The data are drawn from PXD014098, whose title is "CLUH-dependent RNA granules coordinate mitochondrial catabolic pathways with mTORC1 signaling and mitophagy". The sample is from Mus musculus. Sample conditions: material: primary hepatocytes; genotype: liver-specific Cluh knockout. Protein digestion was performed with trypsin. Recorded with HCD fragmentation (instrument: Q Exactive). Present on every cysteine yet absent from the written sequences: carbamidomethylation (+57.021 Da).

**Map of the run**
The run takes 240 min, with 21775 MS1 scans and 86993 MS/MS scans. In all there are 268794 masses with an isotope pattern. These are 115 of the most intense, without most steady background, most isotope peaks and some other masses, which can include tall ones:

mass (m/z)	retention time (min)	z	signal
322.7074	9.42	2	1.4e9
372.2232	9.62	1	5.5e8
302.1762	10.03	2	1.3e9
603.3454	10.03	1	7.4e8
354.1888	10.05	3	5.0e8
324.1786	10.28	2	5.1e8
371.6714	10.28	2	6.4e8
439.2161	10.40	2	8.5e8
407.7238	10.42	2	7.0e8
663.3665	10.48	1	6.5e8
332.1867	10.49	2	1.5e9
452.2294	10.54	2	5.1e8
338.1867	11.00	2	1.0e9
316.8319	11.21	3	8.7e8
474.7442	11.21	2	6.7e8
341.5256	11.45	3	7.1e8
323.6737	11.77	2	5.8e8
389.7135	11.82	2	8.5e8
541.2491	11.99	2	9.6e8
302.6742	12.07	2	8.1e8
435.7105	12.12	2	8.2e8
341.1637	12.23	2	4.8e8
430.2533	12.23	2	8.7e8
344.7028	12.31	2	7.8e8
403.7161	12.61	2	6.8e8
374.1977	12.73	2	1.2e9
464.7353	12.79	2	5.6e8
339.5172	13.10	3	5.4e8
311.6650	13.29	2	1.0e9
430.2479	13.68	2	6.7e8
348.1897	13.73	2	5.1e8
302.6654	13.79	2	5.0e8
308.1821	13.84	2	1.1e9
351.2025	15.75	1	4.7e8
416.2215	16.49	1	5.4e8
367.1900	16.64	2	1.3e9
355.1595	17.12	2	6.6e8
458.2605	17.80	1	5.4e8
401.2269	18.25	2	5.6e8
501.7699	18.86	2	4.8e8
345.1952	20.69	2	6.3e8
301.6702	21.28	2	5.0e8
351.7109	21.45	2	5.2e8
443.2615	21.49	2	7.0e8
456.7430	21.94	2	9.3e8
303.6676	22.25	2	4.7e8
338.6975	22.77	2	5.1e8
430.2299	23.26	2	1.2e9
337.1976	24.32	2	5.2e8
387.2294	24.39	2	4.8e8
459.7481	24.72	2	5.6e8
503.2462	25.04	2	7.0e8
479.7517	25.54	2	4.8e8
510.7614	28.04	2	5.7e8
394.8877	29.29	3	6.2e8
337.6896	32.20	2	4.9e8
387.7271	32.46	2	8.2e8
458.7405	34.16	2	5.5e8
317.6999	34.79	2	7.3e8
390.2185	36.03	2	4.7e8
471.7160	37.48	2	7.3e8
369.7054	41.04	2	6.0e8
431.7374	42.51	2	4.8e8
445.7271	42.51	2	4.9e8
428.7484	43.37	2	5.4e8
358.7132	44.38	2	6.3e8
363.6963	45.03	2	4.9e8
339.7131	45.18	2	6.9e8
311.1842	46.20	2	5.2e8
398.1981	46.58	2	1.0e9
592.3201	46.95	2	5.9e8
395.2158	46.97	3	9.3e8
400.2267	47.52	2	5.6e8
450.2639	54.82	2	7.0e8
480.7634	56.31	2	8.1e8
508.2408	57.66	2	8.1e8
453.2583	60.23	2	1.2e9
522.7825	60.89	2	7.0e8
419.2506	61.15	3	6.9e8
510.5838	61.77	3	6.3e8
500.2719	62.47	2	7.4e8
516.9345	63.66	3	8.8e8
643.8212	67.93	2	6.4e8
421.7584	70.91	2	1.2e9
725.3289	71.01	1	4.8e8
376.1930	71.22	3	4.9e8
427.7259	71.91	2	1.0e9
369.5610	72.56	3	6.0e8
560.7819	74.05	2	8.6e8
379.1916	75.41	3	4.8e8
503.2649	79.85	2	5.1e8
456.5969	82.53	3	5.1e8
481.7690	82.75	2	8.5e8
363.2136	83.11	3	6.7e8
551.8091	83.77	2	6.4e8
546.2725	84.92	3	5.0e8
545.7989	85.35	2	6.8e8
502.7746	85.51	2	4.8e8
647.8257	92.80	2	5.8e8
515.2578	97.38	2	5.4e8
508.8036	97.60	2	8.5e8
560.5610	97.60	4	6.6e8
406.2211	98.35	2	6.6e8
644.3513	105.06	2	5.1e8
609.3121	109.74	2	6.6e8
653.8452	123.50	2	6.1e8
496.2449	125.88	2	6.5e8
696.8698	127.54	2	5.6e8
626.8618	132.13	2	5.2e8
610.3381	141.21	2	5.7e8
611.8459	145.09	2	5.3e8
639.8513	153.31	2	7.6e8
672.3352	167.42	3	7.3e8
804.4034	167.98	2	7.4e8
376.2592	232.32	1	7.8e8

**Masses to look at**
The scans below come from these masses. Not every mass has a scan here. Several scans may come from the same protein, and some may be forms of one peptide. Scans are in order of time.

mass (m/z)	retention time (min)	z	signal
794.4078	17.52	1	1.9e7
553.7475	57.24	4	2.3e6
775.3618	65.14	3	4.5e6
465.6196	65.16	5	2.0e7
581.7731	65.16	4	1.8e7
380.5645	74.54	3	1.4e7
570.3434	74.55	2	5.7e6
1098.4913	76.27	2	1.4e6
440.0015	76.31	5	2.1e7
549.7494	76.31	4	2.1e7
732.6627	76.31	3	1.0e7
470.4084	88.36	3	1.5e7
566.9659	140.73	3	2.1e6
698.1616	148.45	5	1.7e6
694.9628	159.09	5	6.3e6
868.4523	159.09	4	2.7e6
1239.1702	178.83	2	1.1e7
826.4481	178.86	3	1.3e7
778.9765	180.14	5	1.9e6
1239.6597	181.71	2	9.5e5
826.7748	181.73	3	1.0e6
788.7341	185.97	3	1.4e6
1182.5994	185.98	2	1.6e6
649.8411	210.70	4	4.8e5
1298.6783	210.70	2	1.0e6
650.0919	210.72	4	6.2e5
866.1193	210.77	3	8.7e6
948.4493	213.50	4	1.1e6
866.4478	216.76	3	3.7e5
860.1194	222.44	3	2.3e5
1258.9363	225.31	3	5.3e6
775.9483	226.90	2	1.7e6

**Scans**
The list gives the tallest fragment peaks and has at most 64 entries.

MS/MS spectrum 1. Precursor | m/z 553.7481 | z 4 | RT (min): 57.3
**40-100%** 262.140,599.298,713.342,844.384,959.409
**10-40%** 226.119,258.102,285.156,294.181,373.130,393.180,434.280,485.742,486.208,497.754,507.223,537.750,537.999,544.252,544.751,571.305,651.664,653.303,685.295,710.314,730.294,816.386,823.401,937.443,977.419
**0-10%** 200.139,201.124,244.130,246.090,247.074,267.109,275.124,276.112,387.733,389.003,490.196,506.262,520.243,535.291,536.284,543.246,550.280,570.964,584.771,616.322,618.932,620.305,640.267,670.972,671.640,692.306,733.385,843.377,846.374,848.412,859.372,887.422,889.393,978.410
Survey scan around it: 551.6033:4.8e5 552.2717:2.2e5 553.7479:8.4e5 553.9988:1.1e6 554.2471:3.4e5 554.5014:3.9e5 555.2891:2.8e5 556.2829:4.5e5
Sequences that fit: {"HHEYYLHM[Oxidation]DGRGNYEFK": "highly likely, 90%"}
Protein: ATP-binding cassette sub-family D member 3 (Abcd3, P55096)
Assignments:
ion	m/z
b2+	275.124
y2+	294.181
y8++	485.742
precursor-CH4SO++++	537.750
precursor-CH4SO++++ 13C	537.999
y9++	543.246
b15+++	640.267
y11-CH4SO++	653.303
y11++	685.295
y16+++	692.306
b5+	730.294
b6+	843.377

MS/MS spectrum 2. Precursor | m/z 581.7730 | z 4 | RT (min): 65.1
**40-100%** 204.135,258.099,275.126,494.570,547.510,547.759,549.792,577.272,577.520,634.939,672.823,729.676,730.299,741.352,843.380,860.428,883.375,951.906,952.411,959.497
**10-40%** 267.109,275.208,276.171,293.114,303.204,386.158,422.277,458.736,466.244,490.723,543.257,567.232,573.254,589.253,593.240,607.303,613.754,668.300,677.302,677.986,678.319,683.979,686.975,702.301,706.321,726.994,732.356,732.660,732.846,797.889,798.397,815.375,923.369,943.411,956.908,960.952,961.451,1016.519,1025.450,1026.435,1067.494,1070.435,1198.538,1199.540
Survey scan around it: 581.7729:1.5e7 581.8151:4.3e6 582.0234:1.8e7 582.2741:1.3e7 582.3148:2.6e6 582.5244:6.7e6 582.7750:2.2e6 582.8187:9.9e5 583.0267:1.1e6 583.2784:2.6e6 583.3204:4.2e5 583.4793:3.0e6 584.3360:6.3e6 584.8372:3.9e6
Relative to scan 1, the neutral mass is about 112.10 Da heavier. Shared peaks include scan 1's b2+, b5+ and b6+. Shifted by that mass, divided by the ion's charge: that scan's y11++ to 741.352 (y12++ here), y16+++ to 729.676 (y17+++ here).
Sequences that fit: {"HHEYYLHMDGRGNYEFKK": "almost certain, 99%"}
Protein: ATP-binding cassette sub-family D member 3 (Abcd3, P55096)
Assignments:
ion	m/z
internal-HE	267.109
b2+	275.126
y2+	275.208
internal-FK	276.171
internal-EY	293.114
b3-H2O+	386.158
y3+	422.277
b7++	490.723
y12+++	494.570
y17++++	547.510
y17++++ 13C	547.759
y9++	549.792
b4+	567.232
precursor-H2O++++	577.272
precursor-NH3++++	577.520
internal-HEYY	593.240
y10++	607.303
b9++	613.754
b15+++	634.939
y11++	672.823
a5+	702.301
y17+++	729.676
b5+	730.299
y12-NH3++	732.846
y12++	741.352
y13++	797.889
y13++ 13C	798.397
b6+	843.380
b15++	951.906
b15++ 13C	952.411
y15++	960.952
y15++ 13C	961.451

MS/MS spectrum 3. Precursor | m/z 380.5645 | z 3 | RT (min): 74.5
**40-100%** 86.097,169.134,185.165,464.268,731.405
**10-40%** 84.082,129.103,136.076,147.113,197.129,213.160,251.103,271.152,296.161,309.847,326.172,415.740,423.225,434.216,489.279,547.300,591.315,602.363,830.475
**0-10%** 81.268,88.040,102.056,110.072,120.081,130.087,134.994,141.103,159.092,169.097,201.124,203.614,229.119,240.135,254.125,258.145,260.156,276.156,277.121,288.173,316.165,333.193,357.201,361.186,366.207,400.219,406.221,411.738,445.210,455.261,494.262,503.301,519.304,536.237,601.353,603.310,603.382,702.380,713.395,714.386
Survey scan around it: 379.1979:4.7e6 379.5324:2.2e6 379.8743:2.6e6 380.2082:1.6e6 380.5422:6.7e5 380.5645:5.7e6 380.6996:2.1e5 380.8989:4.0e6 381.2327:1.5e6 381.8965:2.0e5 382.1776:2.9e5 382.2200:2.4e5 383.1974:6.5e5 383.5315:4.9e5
Sequences that fit: {"VLPVELGREK": "almost certain, 99%"}
Protein: Acyl-CoA (8-3)-desaturase (Fads1, Q920L1)
Assignments:
ion	m/z
K-NH3 immonium	84.082
L/I immonium	86.097
E immonium	102.056
y1-H2O+	129.103
y1-NH3+	130.087
y1+	147.113
internal-PV-CO	169.134
a2+	185.165
internal-PV	197.129
internal-VE-CO	201.124
b2+	213.160
internal-VE	229.119
y2-H2O+	258.145
y2+	276.156
y8+++	309.847
internal-PVE	326.172
y6-H2O++	357.201
y6++	366.207
y7++	415.740
y8-H2O++	455.261
y8++	464.268
y4+	489.279
y5+	602.363
y6-H2O+	713.395
y6-NH3+	714.386
y6+	731.405
y7+	830.475
Further peaks fit a co-eluting peptide: NRYLPAFEK, 3+, precursor 379.87. Ions: b2+ 271.152, y3+ 423.225, b3+ 434.216, y4+ 494.262, b4+ 547.300, y5+ 591.315

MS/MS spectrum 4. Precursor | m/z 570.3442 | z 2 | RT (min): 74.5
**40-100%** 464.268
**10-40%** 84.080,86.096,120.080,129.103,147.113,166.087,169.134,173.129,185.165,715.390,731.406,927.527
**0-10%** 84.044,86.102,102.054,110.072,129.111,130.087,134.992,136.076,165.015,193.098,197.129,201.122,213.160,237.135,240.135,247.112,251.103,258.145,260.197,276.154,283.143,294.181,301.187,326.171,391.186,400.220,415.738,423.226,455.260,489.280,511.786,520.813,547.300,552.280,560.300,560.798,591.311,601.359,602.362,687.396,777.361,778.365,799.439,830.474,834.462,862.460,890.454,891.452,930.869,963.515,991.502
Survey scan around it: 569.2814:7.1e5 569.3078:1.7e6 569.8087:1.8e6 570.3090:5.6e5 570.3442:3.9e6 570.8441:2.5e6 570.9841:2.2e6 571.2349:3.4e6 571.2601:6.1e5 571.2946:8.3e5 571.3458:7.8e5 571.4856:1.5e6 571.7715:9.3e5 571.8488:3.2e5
The same neutral mass as scan 3, at another charge and at about the same time. Shared peaks include that scan's y1+, y2+, y4+, y5+, y6+, y7+, y7++ and y8++.
Sequences that fit: {"VLPVELGREK": "almost certain, 99%"}
Protein: Acyl-CoA (8-3)-desaturase (Fads1, Q920L1)
Assignments:
ion	m/z
E-H2O immonium	84.044
K-NH3 immonium	84.080
L/I immonium	86.096
E immonium	102.054
y1-H2O+	129.103
y1-NH3+	130.087
y1+	147.113
internal-PV-CO	169.134
a2+	185.165
internal-PV	197.129
b2+	213.160
y2-H2O+	258.145
y2+	276.154
internal-PVE	326.171
y7++	415.738
y8-H2O++	455.260
y8++	464.268
y4+	489.280
y9++	520.813
y5+	602.362
y6+	731.406
y7+	830.474
y8+	927.527
Further peaks fit a co-eluting peptide: NRYLPAFEK, 2+, precursor 569.31. Ions: y3+ 423.226, b4+ 547.300, y5+ 591.311, b6+ 715.390, b7+ 862.460, b8+ 991.502

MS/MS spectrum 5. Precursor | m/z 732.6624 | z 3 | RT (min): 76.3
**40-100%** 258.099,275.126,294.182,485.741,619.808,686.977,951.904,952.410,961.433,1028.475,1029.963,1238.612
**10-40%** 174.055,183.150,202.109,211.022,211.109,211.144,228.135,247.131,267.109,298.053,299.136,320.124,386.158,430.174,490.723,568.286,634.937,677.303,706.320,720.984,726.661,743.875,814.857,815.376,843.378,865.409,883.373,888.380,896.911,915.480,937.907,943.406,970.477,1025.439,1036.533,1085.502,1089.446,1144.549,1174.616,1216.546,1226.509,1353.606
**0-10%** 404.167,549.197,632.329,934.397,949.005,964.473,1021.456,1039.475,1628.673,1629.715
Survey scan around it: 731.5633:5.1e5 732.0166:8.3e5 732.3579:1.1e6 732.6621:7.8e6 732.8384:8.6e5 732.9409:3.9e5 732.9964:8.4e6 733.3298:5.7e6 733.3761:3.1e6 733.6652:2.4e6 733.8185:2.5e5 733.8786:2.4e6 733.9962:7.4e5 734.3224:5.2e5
Relative to scan 1, the neutral mass is about 16.00 Da lighter. Recurring here: that scan's b2+, b6+, y2+ and y8++. Shifted by that mass, divided by the ion's charge: scan 1's y11++ to 677.303, y16+++ to 686.977.
Sequences that fit: {"HHEYYLHMDGRGNYEFK": "almost certain, 99%"}
Protein: ATP-binding cassette sub-family D member 3 (Abcd3, P55096)
Assignments:
ion	m/z
a2+	247.131
internal-HE	267.109
b2+	275.126
y2+	294.182
b3-H2O+	386.158
b3+	404.167
internal-HEY	430.174
y8++	485.741
b7++	490.723
y11++	677.303
y16+++	686.977
precursor-H2O+++	726.661
y13++	815.376
b6+	843.378
y14++	896.911
b15++	951.904
b15++ 13C	952.410
y15++	961.433
y8+	970.477
y16-NH3++	1021.456
b16++	1025.439
y16++	1029.963
y9+	1085.502
y10+	1216.546
b9+	1226.509
y11+	1353.606

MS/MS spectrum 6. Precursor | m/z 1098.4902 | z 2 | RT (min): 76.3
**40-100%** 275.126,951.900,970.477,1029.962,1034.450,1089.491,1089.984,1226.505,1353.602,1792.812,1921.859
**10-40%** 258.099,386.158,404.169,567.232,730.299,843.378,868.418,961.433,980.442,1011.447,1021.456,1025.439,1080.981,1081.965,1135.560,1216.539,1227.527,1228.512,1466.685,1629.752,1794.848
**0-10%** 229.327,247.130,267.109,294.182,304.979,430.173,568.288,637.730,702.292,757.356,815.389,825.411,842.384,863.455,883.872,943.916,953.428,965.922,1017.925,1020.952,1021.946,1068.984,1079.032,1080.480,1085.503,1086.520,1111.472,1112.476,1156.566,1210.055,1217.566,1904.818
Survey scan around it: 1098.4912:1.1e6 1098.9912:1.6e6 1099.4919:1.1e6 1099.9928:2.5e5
The same neutral mass as scan 5, in a different charge state and at about the same time. Shared peaks include that scan's b16++, y2+, y8+, y9+, y10+, y11+, y15++ and y16++.
Sequences that fit: {"HHEYYLHMDGRGNYEFK": "almost certain, 99%"}
Protein: ATP-binding cassette sub-family D member 3 (Abcd3, P55096)
Assignments:
ion	m/z
a2+	247.130
internal-HE	267.109
b2+	275.126
y2+	294.182
b3-H2O+	386.158
b3+	404.169
internal-HEY	430.173
b4+	567.232
b5+	730.299
y6+	757.356
a6+	815.389
b6+	843.378
b15++	951.900
y15++	961.433
y8+	970.477
b7+	980.442
y16-H2O++	1020.952
y16-NH3++	1021.456
b16++	1025.439
y16++	1029.962
y9+	1085.503
precursor-H2O++	1089.491
precursor-NH3++	1089.984
b8+	1111.472
b8+ 13C	1112.476
y10+	1216.539
b9+	1226.505
y11+	1353.602
y12+	1466.685
y13+	1629.752
y14+	1792.812
y15-NH3+	1904.818
y15+	1921.859

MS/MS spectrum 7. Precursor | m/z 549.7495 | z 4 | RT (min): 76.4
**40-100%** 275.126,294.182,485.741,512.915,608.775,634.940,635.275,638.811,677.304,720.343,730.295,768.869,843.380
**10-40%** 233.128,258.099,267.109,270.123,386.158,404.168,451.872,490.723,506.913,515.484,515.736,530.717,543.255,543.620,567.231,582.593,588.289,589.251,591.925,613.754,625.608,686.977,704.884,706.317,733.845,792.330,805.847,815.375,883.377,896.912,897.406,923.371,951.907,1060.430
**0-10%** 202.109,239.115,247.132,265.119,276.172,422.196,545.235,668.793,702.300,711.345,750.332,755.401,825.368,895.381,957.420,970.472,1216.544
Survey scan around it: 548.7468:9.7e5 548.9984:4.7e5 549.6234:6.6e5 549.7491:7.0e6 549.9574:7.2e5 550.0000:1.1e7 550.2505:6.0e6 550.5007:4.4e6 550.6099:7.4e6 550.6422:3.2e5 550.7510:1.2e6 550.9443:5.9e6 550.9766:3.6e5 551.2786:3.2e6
Same neutral mass as scan 6, in a different charge state and at about the same time. Shared peaks include that scan's b3+, b4+, b5+, b6+, b15++, y2+, y8+ and y10+.
Sequences that fit: {"HHEYYLHMDGRGNYEFK": "almost certain, 99%"}
Protein: ATP-binding cassette sub-family D member 3 (Abcd3, P55096)
Assignments:
ion	m/z
internal-HE-CO	239.115
a2+	247.132
internal-HE	267.109
b2+	275.126
y2-H2O+	276.172
y2+	294.182
b3-H2O+	386.158
b3+	404.168
b6++	422.196
y11+++	451.872
y8++	485.741
b7++	490.723
y16++++	515.484
y16++++ 13C	515.736
y9++	543.255
b4+	567.231
b14+++	591.925
y10++	608.775
b9++	613.754
b15+++	634.940
b15+++ 13C	635.275
y11-NH3++	668.793
y11++	677.304
y16+++	686.977
a5+	702.300
b5+	730.295
y12++	733.845
b13++	805.847
y13++	815.375
b6-H2O+	825.368
b6+	843.380
y14++	896.912
y14++ 13C	897.406
b15++	951.907
y8+	970.472
y10+	1216.544

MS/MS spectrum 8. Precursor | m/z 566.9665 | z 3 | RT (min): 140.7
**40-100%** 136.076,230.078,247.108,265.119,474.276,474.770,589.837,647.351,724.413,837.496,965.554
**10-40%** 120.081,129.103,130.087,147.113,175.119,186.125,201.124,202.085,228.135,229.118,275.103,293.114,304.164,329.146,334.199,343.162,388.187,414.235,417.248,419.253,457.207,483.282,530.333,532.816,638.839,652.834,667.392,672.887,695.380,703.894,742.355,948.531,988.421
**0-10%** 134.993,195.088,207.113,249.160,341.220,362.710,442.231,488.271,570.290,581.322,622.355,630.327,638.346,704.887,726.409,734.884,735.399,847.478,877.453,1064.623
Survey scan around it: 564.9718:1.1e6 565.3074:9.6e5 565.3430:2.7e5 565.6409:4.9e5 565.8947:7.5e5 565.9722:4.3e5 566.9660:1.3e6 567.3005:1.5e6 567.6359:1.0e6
Sequences that fit: {"EYLDNVQLGHILER": "almost certain, 99%"}
Protein: ATP-binding cassette sub-family D member 3 (Abcd3, P55096)
Assignments:
ion	m/z
Y immonium	136.076
y1+	175.119
internal-GH	195.088
internal-LD-CO	201.124
internal-VQ	228.135
internal-LD	229.118
internal-DN	230.078
a2+	265.119
b2-H2O+	275.103
b2+	293.114
y2+	304.164
internal-DNV	329.146
y5++	334.199
internal-VQL	341.220
internal-LDN	343.162
y6++	362.710
b3-H2O+	388.187
y3+	417.248
y7++	419.253
internal-LDNV	442.231
internal-DNVQ	457.207
y8-H2O++	474.276
y8-NH3++	474.770
y8++	483.282
y4+	530.333
y9++	532.816
y10-NH3++	581.322
y10++	589.837
y11-H2O++	638.346
y11-NH3++	638.839
y11++	647.351
y5+	667.392
y12-NH3++	695.380
y12++	703.894
y6+	724.413
y7+	837.496
y8-NH3+	948.531
y8+	965.554
y9+	1064.623

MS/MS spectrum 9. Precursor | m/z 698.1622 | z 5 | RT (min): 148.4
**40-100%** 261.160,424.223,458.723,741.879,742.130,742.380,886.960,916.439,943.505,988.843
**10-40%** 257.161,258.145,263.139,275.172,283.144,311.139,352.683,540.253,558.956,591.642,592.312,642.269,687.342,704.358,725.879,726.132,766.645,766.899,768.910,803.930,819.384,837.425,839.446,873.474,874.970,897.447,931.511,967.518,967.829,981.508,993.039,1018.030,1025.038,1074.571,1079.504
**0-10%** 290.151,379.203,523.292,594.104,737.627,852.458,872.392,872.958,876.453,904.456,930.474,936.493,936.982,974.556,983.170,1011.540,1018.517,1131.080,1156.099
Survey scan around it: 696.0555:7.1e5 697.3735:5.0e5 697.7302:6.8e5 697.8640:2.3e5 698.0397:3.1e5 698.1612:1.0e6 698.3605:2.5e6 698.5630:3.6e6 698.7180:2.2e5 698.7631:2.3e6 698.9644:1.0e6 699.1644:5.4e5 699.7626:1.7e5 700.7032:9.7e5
Sequences that fit: {"LFYVPQRPYM[Oxidation]TLGTLRDQVIYPDGKEDQK": "highly likely, 90%"}
Protein: ATP-binding cassette sub-family D member 3 (Abcd3, P55096)
Assignments:
ion	m/z
y2-H2O+	257.161
y2-NH3+	258.145
b2+	261.160
y2+	275.172
y6++	352.683
b3+	424.223
y8++	458.723
b4+	523.292
y9++	540.253
y6+	704.358
y7+	819.384
y8+	916.439
y17++	981.508
y25+++	988.843
y9+	1079.504

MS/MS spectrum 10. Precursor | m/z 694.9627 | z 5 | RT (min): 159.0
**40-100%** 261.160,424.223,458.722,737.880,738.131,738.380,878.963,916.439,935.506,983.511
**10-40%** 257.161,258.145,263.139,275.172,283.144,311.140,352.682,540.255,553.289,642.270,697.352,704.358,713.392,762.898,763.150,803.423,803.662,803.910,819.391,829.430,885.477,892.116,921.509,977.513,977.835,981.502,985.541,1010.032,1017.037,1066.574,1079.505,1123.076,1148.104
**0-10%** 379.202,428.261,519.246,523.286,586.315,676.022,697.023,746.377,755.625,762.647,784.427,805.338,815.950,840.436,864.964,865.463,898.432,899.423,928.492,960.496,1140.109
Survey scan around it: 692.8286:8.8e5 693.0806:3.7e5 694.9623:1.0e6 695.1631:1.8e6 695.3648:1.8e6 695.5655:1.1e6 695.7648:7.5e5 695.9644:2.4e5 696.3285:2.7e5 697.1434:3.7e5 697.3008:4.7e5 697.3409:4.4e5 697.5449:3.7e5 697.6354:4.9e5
Relative to scan 9, this peptide measures about 16.00 Da lighter. Recurring here: that scan's y6+, y6++, y7+, y8+, y8++, y9+, y9++ and y17++. Shifted by that mass, divided by the ion's charge: scan 9's y25+++ to 983.511.
Sequences that fit: {"LFYVPQRPYMTLGTLRDQVIYPDGKEDQK": "highly likely, 90%"}
Protein: ATP-binding cassette sub-family D member 3 (Abcd3, P55096)
Assignments:
ion	m/z
y2-H2O+	257.161
y2-NH3+	258.145
b2+	261.160
y2+	275.172
y6++	352.682
b3+	424.223
internal-GTLR	428.261
y8++	458.722
y4+	519.246
y9++	540.255
internal-PDGKED	642.270
y6+	704.358
y7+	819.391
y8-H2O+	898.432
y8+	916.439
y17++	981.502
y25+++	983.511
y9+	1079.505
b19++	1140.109

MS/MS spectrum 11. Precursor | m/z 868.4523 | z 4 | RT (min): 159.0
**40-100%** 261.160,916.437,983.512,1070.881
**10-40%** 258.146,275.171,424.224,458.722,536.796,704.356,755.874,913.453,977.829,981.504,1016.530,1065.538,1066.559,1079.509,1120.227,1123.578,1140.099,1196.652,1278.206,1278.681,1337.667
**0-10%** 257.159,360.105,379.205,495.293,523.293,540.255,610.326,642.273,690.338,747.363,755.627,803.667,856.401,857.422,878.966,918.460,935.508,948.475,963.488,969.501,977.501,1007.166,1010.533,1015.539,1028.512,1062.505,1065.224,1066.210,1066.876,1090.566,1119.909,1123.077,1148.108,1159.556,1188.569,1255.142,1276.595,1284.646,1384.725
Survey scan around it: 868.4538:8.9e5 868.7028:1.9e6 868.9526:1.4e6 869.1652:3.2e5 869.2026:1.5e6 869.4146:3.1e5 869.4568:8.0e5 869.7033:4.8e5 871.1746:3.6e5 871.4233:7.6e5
Same neutral mass as scan 10, in a different charge state and at about the same time. The peaks in common include that scan's y2+, y6+, y8+, y8++, y9+, y9++, y17++ and y25+++.
Sequences that fit: {"LFYVPQRPYMTLGTLRDQVIYPDGKEDQK": "highly likely, 90%"}
Protein: ATP-binding cassette sub-family D member 3 (Abcd3, P55096)
Assignments:
ion	m/z
y2-H2O+	257.159
y2-NH3+	258.146
b2+	261.160
y2+	275.171
b3+	424.224
y8++	458.722
b4+	523.293
y9++	540.255
internal-PDGKED	642.273
b11-NH3++	690.338
y6+	704.356
y8+	916.437
y17++	981.504
y25+++	983.512
y26+++	1016.530
b27+++	1066.210
y27+++	1070.881
y9+	1079.509
b18++	1090.566
y28+++	1119.909
b19++	1140.099
b20++	1196.652

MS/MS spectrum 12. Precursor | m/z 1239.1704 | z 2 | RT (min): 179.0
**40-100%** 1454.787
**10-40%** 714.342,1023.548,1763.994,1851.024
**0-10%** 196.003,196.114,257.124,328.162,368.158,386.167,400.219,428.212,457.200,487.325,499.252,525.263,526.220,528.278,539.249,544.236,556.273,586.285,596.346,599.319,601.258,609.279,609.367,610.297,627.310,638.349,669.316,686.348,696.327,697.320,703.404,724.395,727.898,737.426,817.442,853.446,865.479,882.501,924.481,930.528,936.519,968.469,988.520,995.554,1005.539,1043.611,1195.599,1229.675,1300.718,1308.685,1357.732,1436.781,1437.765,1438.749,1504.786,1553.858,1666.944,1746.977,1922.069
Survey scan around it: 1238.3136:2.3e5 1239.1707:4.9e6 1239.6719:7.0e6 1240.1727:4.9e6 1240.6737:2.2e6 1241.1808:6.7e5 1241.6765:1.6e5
Sequences that fit: {"GIEGAQASPLVPGAGEIINTDNIIK": "almost certain, 99%"}
Protein: ATP-binding cassette sub-family D member 3 (Abcd3, P55096)
Assignments:
ion	m/z
internal-GAQ	257.124
internal-GAQA	328.162
internal-EGAQ	386.167
a5+	400.219
b5+	428.212
y4+	487.325
a6+	528.278
b6-NH3+	539.249
b6+	556.273
a7+	599.319
b7+	627.310
a8+	686.348
b8-H2O+	696.327
b8-NH3+	697.320
y6+	703.404
b8+	714.342
y14++	727.898
y7+	817.442
y17++	882.501
b10+	924.481
y8+	930.528
a11+	995.554
b11-H2O+	1005.539
b11+	1023.548
y9+	1043.611
y11+	1229.675
y12+	1300.718
y13+	1357.732
y14-H2O+	1436.781
y14-NH3+	1437.765
y14+	1454.787
y15+	1553.858
y16+	1666.944
y17-NH3+	1746.977
y17+	1763.994
y18+	1851.024
y19+	1922.069

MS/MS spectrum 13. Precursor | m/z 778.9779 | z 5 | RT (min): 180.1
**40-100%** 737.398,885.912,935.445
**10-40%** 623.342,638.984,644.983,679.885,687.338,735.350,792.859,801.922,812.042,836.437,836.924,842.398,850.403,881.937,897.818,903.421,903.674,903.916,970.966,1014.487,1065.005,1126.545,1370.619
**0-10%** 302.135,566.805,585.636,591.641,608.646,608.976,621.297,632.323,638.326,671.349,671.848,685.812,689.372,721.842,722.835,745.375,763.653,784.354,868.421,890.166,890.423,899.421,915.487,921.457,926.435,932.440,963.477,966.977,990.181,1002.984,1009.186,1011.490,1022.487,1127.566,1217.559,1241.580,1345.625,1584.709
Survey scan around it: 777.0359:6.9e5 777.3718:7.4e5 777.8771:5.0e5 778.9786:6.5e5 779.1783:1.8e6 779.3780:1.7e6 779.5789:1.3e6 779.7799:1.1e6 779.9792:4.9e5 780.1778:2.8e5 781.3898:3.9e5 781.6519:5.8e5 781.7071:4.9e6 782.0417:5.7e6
Sequences that fit: {"LFYHKPQFAILDECTSAVSVDVEDYIYSHCRK": "almost certain, 99%"}
Protein: ATP-binding cassette sub-family D member 3 (Abcd3, P55096)
Assignments:
ion	m/z
internal-SVD	302.135
b9++	566.805
y9++	621.297
b10++	623.342
b11++	679.885
y10++	685.812
y5+	687.338
b5+	689.372
y11++	735.350
b12++	737.398
y12-NH3++	784.354
y12++	792.859
b13++	801.922
y13++	842.398
y6+	850.403
b14++	881.937
y14++	885.912
y15-H2O++	926.435
y15++	935.445
y7+	963.477
b16-H2O++	966.977
y16++	970.966
b17-NH3++	1002.984
b17++	1011.490
y17++	1014.487
y18++	1065.005
y8+	1126.545
y9+	1241.580
y10+	1370.619
y12+	1584.709

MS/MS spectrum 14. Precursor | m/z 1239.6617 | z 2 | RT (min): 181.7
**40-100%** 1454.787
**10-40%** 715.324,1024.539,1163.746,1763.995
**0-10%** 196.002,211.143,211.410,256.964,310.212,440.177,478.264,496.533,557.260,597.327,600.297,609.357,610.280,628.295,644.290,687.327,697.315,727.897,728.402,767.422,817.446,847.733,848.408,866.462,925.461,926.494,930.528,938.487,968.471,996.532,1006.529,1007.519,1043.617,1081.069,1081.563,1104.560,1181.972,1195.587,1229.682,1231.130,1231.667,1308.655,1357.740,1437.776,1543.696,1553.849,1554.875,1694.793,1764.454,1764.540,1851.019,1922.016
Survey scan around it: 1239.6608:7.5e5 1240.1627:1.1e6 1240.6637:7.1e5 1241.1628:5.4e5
Relative to scan 12, the neutral mass is about 0.98 Da heavier. The peaks in common include scan 12's y9+, y11+, y13+, y14+, y14++, y15+, y17+ and y18+. Moved by the same mass: scan 12's b6+ to 557.260, b7+ to 628.295, b8+ to 715.324, b10+ to 925.461, b11+ to 1024.539.
Sequences that fit: {"GIEGAQ[Deamidated]ASPLVPGAGEIINTDNIIK": "highly likely, 85%"}
Protein: ATP-binding cassette sub-family D member 3 (Abcd3, P55096)
Assignments:
ion	m/z
internal-PL	211.143
internal-PLV	310.212
b6+	557.260
a7+	600.297
b7-H2O+	610.280
b7+	628.295
b8-H2O+	697.315
b8+	715.324
y14++	727.897
y14++ 13C	728.402
y7+	817.446
b10+	925.461
y8+	930.528
a11+	996.532
b11-H2O+	1006.529
b11-NH3+	1007.519
b11+	1024.539
y9+	1043.617
y22-H2O++	1081.069
y22-NH3++	1081.563
b12-NH3+	1104.560
y11+	1229.682
precursor-NH3++	1231.130
y13+	1357.740
y14-NH3+	1437.776
y14+	1454.787
y15+	1553.849
y17+	1763.995
y18+	1851.019

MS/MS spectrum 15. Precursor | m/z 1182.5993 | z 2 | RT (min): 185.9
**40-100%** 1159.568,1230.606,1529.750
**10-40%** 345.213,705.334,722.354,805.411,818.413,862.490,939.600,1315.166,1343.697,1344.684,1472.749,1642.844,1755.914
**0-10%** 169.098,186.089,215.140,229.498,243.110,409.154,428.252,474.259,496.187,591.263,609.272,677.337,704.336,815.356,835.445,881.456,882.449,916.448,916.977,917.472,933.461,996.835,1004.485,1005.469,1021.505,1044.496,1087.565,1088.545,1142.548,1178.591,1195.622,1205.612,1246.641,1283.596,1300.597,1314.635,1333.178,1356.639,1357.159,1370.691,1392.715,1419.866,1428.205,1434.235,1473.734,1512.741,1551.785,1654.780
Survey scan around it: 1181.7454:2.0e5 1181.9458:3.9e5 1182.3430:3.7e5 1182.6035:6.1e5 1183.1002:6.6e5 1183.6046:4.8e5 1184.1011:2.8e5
Sequences that fit: {"YMNSLLIGELAPEQPSFEPTK": "almost certain, 99%"}
Protein: Acyl-CoA (8-3)-desaturase (Fads1, Q920L1)
Assignments:
ion	m/z
internal-AP	169.098
y3+	345.213
b3+	409.154
internal-NSLL	428.252
y4+	474.259
b4+	496.187
b5-H2O+	591.263
b5+	609.272
b6-H2O+	704.336
b6-NH3+	705.334
b6+	722.354
y7+	805.411
b7-NH3+	818.413
b7+	835.445
y8-NH3+	916.448
y8+	933.461
b9-NH3+	1004.485
b9+	1021.505
y9-H2O+	1044.496
y10-NH3+	1142.548
y10+	1159.568
b11+	1205.612
y11+	1230.606
y12+	1343.697
y13+	1472.749
y14-NH3+	1512.741
y14+	1529.750
y15+	1642.844
y16+	1755.914

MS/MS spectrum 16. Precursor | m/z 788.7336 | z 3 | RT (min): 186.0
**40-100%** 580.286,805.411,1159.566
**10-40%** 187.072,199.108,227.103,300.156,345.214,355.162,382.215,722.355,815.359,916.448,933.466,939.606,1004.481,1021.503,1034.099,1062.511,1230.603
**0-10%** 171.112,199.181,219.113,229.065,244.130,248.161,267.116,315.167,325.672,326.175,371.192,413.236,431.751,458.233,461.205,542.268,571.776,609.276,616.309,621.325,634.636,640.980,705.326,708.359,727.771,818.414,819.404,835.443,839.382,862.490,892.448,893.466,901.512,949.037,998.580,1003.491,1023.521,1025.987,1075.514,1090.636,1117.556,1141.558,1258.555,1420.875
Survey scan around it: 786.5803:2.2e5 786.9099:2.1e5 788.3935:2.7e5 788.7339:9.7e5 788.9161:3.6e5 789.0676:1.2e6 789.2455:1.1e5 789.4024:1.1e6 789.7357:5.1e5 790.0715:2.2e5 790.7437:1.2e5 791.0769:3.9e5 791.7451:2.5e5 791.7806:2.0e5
Same neutral mass as scan 15, at another charge and at about the same time. Shared peaks include scan 15's b6+, b7+, b9+, y3+, y7+, y8+, y10+ and y11+.
Sequences that fit: {"YMNSLLIGELAPEQPSFEPTK": "almost certain, 99%"}
Protein: Acyl-CoA (8-3)-desaturase (Fads1, Q920L1)
Assignments:
ion	m/z
internal-IG	171.112
internal-GE	187.072
internal-PT	199.108
internal-PE	227.103
y2+	248.161
a2+	267.116
internal-IGE	300.156
internal-NSL	315.167
y3+	345.214
internal-PEQ	355.162
internal-GELA	371.192
y8-H2O++	458.233
internal-PSFE	461.205
y10-NH3++	571.776
y10++	580.286
b5+	609.276
y5+	621.325
b6-NH3+	705.326
y6+	708.359
b6+	722.355
y7+	805.411
b7-NH3+	818.414
b7+	835.443
y8-NH3+	916.448
y8+	933.466
b9-H2O+	1003.491
b9-NH3+	1004.481
b9+	1021.503
y9+	1062.511
b10-NH3+	1117.556
y10-H2O+	1141.558
y10+	1159.566
y11+	1230.603

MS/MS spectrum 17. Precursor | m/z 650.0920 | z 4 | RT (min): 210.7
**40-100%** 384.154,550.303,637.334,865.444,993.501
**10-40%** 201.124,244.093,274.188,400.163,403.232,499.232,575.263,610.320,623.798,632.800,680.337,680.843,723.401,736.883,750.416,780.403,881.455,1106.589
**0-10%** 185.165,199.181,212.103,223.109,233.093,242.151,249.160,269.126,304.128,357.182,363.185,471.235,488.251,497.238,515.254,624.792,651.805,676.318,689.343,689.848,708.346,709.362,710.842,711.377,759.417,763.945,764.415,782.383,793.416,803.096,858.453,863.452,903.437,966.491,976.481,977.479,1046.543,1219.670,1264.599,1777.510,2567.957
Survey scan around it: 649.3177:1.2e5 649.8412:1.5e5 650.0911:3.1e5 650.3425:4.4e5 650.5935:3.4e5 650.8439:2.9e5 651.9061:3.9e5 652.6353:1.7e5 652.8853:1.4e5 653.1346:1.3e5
Sequences that fit: {"FDHVPLATPNGDILIQDLSFEVR with an M+1 precursor": "almost certain, 99%"}
Protein: ATP-binding cassette sub-family D member 3 (Abcd3, P55096)
Assignments:
ion	m/z
internal-LS	201.124
internal-PN	212.103
internal-IQ	242.151
internal-QD	244.093
internal-PNG	269.126
y2+	274.188
internal-PNGD	384.154
b3+	400.163
y3+	403.232
a4+	471.235
y8-H2O++	488.251
internal-PNGDI	497.238
b4+	499.232
y4+	550.303
internal-PNGDIL	610.320
b12-H2O++	623.798
b12++	632.800
y5+	637.334
b13-H2O++	680.337
b13-H2O++ 13C	680.843
b13++	689.343
b13++ 13C	689.848
b6+	709.362
b14-H2O++	736.883
y6+	750.416
b7+	780.403
b15-H2O++	793.416
y15++	858.453
b8-H2O+	863.452
y7+	865.444
b8+	881.455
y8-NH3+	976.481
y8-NH3+ 13C	977.479
y8+	993.501
y9+	1106.589
y10+	1219.670
b12+	1264.599

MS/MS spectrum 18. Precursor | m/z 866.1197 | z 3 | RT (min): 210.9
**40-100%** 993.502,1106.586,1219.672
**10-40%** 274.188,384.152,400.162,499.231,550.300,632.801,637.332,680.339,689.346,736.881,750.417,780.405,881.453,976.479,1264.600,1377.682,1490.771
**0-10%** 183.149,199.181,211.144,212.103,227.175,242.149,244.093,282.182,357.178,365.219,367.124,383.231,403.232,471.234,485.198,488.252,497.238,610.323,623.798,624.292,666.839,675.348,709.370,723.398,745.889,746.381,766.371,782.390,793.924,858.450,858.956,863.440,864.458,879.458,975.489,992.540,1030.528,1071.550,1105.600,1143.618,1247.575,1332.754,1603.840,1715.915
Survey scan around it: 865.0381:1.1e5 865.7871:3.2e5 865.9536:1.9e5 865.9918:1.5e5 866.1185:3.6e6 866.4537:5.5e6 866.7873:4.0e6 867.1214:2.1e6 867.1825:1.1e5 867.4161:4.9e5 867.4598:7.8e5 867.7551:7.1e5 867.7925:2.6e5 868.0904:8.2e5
Sequences that fit: {"FDHVPLATPNGDILIQDLSFEVR": "almost certain, 99%"}
Protein: ATP-binding cassette sub-family D member 3 (Abcd3, P55096)
Assignments:
ion	m/z
internal-PL-CO	183.149
internal-IL-CO	199.181
internal-PL	211.144
internal-PN	212.103
internal-IL	227.175
internal-IQ	242.149
internal-QD	244.093
y2+	274.188
internal-PLA	282.182
internal-IQD	357.178
internal-PLAT	383.231
internal-PNGD	384.152
b3+	400.162
y3+	403.232
a4+	471.234
y8-H2O++	488.252
internal-PNGDI	497.238
b4+	499.231
y4+	550.300
internal-PNGDIL	610.323
b12-H2O++	623.798
b12-NH3++	624.292
b12++	632.801
y5+	637.332
b13-H2O++	680.339
b13++	689.346
b6+	709.370
b14-H2O++	736.881
b14++	745.889
y6+	750.417
b7+	780.405
y15++	858.450
y15++ 13C	858.956
b8-H2O+	863.440
b8+	881.453
y8-H2O+	975.489
y8-NH3+	976.479
y8+	993.502
y9+	1106.586
y10+	1219.672
b12-NH3+	1247.575
b12+	1264.600
y11+	1332.754
b13+	1377.682
b14+	1490.771
b15+	1603.840
y15+	1715.915

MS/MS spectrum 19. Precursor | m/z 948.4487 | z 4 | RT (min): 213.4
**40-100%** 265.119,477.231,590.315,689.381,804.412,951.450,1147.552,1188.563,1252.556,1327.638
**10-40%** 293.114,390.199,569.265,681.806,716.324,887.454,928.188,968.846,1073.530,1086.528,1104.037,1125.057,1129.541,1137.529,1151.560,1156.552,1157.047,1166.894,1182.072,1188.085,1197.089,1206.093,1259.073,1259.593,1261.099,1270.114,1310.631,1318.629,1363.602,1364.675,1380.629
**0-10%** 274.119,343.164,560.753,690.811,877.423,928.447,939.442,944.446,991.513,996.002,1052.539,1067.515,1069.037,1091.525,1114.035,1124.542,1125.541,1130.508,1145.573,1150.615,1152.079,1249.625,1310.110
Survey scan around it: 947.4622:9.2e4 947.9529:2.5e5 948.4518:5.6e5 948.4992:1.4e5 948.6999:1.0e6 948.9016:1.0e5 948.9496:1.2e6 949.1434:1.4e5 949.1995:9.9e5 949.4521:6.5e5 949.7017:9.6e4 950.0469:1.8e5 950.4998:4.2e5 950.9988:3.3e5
Sequences that fit: {"EYLDNVQLGHILEREGGWDSVQDWM[Oxidation]DVLSGGEK": "highly likely, 90%"}
Protein: ATP-binding cassette sub-family D member 3 (Abcd3, P55096)
Assignments:
ion	m/z
a2+	265.119
b2+	293.114
internal-LDN	343.164
y4+	390.199
y5+	477.231
y10-NH3++	560.753
y10++	569.265
y6+	590.315
y12-H2O++	681.806
y7+	689.381
y12++	690.811
b6-H2O+	716.324
y8+	804.412
y9-CH4SO+	887.454
y25+++	939.442
y9+	951.450
y10-CH4SO+	1073.530
b19-H2O++	1104.037
y10+	1137.529
b20-H2O++	1147.552
b10-H2O+	1151.560
b20++	1156.552
b20++ 13C	1157.047
y31+++	1166.894
y11-CH4SO+	1188.563
b21-H2O++	1197.089
b21++	1206.093
y11+	1252.556
b22-H2O++	1261.099
b22++	1270.114
b23-H2O++	1318.629
b23++	1327.638
y12-NH3+	1363.602
y12+	1380.629

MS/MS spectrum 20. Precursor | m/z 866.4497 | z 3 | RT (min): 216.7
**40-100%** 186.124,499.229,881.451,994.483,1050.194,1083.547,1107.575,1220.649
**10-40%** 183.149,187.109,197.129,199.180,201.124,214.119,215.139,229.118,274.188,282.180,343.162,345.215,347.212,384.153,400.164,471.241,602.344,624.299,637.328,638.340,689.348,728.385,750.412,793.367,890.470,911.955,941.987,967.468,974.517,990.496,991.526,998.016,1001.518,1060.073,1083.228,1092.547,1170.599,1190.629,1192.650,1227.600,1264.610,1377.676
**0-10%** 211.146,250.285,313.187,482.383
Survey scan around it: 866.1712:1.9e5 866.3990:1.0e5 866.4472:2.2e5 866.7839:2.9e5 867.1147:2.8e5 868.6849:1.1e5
Relative to scan 18, this peptide measures about 0.99 Da heavier. Shared peaks include that scan's b4+, b8+, b12+, b13+, b13++, y2+, y5+ and y6+. Moved by the same mass: that scan's y8+ to 994.483, y9+ to 1107.575, y10+ to 1220.649.
Sequences that fit: {"FDHVPLATPNGDILIQ[Deamidated]DLSFEVR": "almost certain, 98%"}
Protein: ATP-binding cassette sub-family D member 3 (Abcd3, P55096)
Assignments:
ion	m/z
internal-PL-CO	183.149
internal-VP	197.129
internal-LS	201.124
internal-PL	211.146
internal-DI	229.118
y2+	274.188
internal-PLA	282.180
internal-PNGD	384.153
b3+	400.164
b4+	499.229
b12-NH3++	624.299
y5+	637.328
b13++	689.348
y6+	750.412
b8+	881.451
y8+	994.483
y18++	1001.518
b10+	1092.547
y9+	1107.575
y10+	1220.649
b12+	1264.610
b13+	1377.676

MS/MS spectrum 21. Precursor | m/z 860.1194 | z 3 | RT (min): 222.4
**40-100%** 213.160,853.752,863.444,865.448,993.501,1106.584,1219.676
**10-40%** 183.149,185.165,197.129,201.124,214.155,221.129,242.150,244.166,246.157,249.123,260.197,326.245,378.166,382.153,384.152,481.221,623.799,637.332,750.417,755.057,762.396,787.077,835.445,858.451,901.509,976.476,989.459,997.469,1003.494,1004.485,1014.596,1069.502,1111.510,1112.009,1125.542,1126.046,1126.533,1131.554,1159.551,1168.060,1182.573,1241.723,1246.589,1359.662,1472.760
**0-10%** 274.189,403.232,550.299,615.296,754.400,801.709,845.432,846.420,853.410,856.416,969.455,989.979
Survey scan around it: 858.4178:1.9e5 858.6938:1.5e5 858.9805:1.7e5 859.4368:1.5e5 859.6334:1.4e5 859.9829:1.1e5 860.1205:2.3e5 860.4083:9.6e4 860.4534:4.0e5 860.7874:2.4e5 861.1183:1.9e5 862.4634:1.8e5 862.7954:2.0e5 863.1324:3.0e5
Relative to scan 18, the neutral mass is about 18.00 Da lighter. Recurring here: scan 18's y3+, y4+, y5+, y6+, y8+, y9+, y10+ and y15++. Moved by the same mass: scan 18's b3+ to 382.153, b4+ to 481.221, b7+ to 762.396, b8+ to 863.444, b12+ to 1246.589.
Sequences that fit: {"FD[Dehydrated]HVPLATPNGDILIQDLSFEVR": "highly likely, 85%"}
Protein: ATP-binding cassette sub-family D member 3 (Abcd3, P55096)
Assignments:
ion	m/z
y2+	274.189
b3+	382.153
internal-PNGD	384.152
y3+	403.232
b4+	481.221
y4+	550.299
b12++	623.799
y5+	637.332
y6+	750.417
b7+	762.396
a8+	835.445
b8-H2O+	845.432
y15++	858.451
b8+	863.444
y7+	865.448
y8-NH3+	976.476
y8+	993.501
y9+	1106.584
b11+	1131.554
y10+	1219.676
b12+	1246.589
b13+	1359.662
b14+	1472.760

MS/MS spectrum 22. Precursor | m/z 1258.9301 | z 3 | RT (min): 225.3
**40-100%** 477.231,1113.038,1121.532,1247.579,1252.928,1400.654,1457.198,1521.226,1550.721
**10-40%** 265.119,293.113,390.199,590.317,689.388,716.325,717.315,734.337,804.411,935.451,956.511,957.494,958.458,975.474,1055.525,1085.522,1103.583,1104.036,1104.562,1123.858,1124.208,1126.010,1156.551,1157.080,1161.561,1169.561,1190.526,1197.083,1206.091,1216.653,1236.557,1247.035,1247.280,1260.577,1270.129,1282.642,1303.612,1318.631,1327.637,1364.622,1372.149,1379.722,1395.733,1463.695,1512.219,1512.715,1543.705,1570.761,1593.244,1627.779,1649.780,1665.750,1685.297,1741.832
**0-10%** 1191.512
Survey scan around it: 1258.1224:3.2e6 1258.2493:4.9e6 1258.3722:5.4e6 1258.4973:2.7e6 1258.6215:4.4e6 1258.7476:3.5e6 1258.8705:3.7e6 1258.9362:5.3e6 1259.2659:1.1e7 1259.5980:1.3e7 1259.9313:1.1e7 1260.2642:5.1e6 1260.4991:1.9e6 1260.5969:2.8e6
Against scan 19, this peptide measures about 16.00 Da lighter. The peaks in common include that scan's b21++, b22++, b23++, y4+, y5+, y6+, y7+ and y8+. Moved by the same mass, divided by the ion's charge: that scan's y9+ to 935.451, y10+ to 1121.532, y11+ to 1236.557, y12+ to 1364.622, y31+++ to 1161.561.
Sequences that fit: {"EYLDNVQLGHILEREGGWDSVQDWMDVLSGGEK": "almost certain, 99%"}
Protein: ATP-binding cassette sub-family D member 3 (Abcd3, P55096)
Assignments:
ion	m/z
a2+	265.119
b2+	293.113
y4+	390.199
y5+	477.231
y6+	590.317
y7+	689.388
b6-H2O+	716.325
b6-NH3+	717.315
b6+	734.337
y8+	804.411
y9+	935.451
b8-NH3+	958.458
b8+	975.474
b18++	1055.525
b19-H2O++	1104.036
b19++	1113.038
y10+	1121.532
y20++	1126.010
b20++	1156.551
y31+++	1161.561
b10+	1169.561
y21++	1190.526
b21-H2O++	1197.083
b21++	1206.091
y11+	1236.557
precursor-H2O+++	1252.928
b22++	1270.129
b11+	1282.642
y23++	1303.612
b23-H2O++	1318.631
b23++	1327.637
y12+	1364.622
y24++	1372.149
b12+	1395.733
y25++	1400.654
y26++	1457.198
y13+	1463.695
y27-H2O++	1512.219
y27-NH3++	1512.715
y27++	1521.226
b26++	1543.705
y14+	1550.721
y28++	1570.761
b27++	1593.244
y29++	1627.779
b28++	1649.780
y15+	1665.750
y30++	1685.297
y31++	1741.832

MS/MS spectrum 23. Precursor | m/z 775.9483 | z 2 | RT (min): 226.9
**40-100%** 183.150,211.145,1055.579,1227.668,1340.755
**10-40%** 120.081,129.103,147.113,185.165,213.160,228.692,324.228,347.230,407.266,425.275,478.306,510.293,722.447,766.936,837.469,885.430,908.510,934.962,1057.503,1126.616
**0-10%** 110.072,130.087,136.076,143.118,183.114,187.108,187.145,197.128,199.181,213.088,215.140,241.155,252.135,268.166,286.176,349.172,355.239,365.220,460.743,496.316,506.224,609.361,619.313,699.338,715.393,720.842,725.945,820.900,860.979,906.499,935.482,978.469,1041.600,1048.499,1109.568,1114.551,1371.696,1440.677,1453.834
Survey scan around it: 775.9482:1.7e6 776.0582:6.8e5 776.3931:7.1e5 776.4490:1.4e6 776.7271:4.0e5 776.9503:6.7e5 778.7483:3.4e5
Sequences that fit: {"PLLTAFADIVYSLK": "almost certain, 99%"}
Protein: Acyl-CoA (8-3)-desaturase (Fads1, Q920L1)
Assignments:
ion	m/z
F immonium	120.081
y1-H2O+	129.103
y1-NH3+	130.087
Y immonium	136.076
y1+	147.113
a2+	183.150
internal-IV-CO	185.165
internal-LT-CO	187.145
internal-LT-H2O	197.128
b2+	211.145
internal-IV	213.160
internal-LT	215.140
internal-LTA-H2O	268.166
internal-LTA	286.176
b3+	324.228
y3+	347.230
b4-H2O+	407.266
b4+	425.275
b5-H2O+	478.306
b5+	496.316
y4+	510.293
y5+	609.361
y6+	722.447
precursor-H2O++	766.936
y7+	837.469
y8+	908.510
b10+	1041.600
y9+	1055.579
y10+	1126.616
y11+	1227.668
y12+	1340.755
y13+	1453.834

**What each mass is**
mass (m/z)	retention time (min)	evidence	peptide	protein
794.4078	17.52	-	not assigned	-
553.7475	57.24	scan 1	HHEYYLHM[Oxidation]DGRGNYEFK	Abcd3
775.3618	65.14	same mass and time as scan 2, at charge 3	HHEYYLHMDGRGNYEFKK	Abcd3
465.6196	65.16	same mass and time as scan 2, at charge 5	HHEYYLHMDGRGNYEFKK	Abcd3
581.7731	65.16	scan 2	HHEYYLHMDGRGNYEFKK	Abcd3
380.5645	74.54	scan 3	VLPVELGREK	Fads1
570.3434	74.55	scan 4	VLPVELGREK	Fads1
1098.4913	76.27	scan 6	HHEYYLHMDGRGNYEFK	Abcd3
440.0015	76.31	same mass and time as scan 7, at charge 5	HHEYYLHMDGRGNYEFK	Abcd3
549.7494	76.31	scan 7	HHEYYLHMDGRGNYEFK	Abcd3
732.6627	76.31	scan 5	HHEYYLHMDGRGNYEFK	Abcd3
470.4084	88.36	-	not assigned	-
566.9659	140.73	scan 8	EYLDNVQLGHILER	Abcd3
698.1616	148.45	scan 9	LFYVPQRPYM[Oxidation]TLGTLRDQVIYPDGKEDQK	Abcd3
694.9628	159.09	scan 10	LFYVPQRPYMTLGTLRDQVIYPDGKEDQK	Abcd3
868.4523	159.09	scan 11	LFYVPQRPYMTLGTLRDQVIYPDGKEDQK	Abcd3
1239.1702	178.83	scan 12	GIEGAQASPLVPGAGEIINTDNIIK	Abcd3
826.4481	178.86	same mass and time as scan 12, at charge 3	GIEGAQASPLVPGAGEIINTDNIIK	Abcd3
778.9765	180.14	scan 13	LFYHKPQFAILDECTSAVSVDVEDYIYSHCRK	Abcd3
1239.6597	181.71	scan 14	GIEGAQ[Deamidated]ASPLVPGAGEIINTDNIIK	Abcd3
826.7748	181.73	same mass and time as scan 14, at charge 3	GIEGAQ[Deamidated]ASPLVPGAGEIINTDNIIK	Abcd3
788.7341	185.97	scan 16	YMNSLLIGELAPEQPSFEPTK	Fads1
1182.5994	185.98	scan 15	YMNSLLIGELAPEQPSFEPTK	Fads1
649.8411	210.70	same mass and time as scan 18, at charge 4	FDHVPLATPNGDILIQDLSFEVR	Abcd3
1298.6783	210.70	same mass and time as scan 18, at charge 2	FDHVPLATPNGDILIQDLSFEVR	Abcd3
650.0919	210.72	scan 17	FDHVPLATPNGDILIQDLSFEVR with an M+1 precursor	Abcd3
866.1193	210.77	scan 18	FDHVPLATPNGDILIQDLSFEVR	Abcd3
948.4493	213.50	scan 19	EYLDNVQLGHILEREGGWDSVQDWM[Oxidation]DVLSGGEK	Abcd3
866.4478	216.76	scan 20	FDHVPLATPNGDILIQ[Deamidated]DLSFEVR	Abcd3
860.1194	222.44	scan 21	FD[Dehydrated]HVPLATPNGDILIQDLSFEVR	Abcd3
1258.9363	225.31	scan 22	EYLDNVQLGHILEREGGWDSVQDWMDVLSGGEK	Abcd3
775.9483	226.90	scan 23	PLLTAFADIVYSLK	Fads1

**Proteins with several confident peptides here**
- Scans 1, 2, 5, 6, 7, 8, 9, 10, 11, 12, 13, 14, 17, 18, 19, 20, 21 and 22: 8 peptides of ATP-binding cassette sub-family D member 3 (Abcd3, P55096). These scans cover residues 417-464, 505-533, 544-576, 584-615 and 632-649 of its 659 residues.
- Scans 3, 4, 15, 16 and 23: 3 peptides of Acyl-CoA (8-3)-desaturase (Fads1, Q920L1). These scans cover residues 87-107, 247-256 and 421-434 of its 447 residues.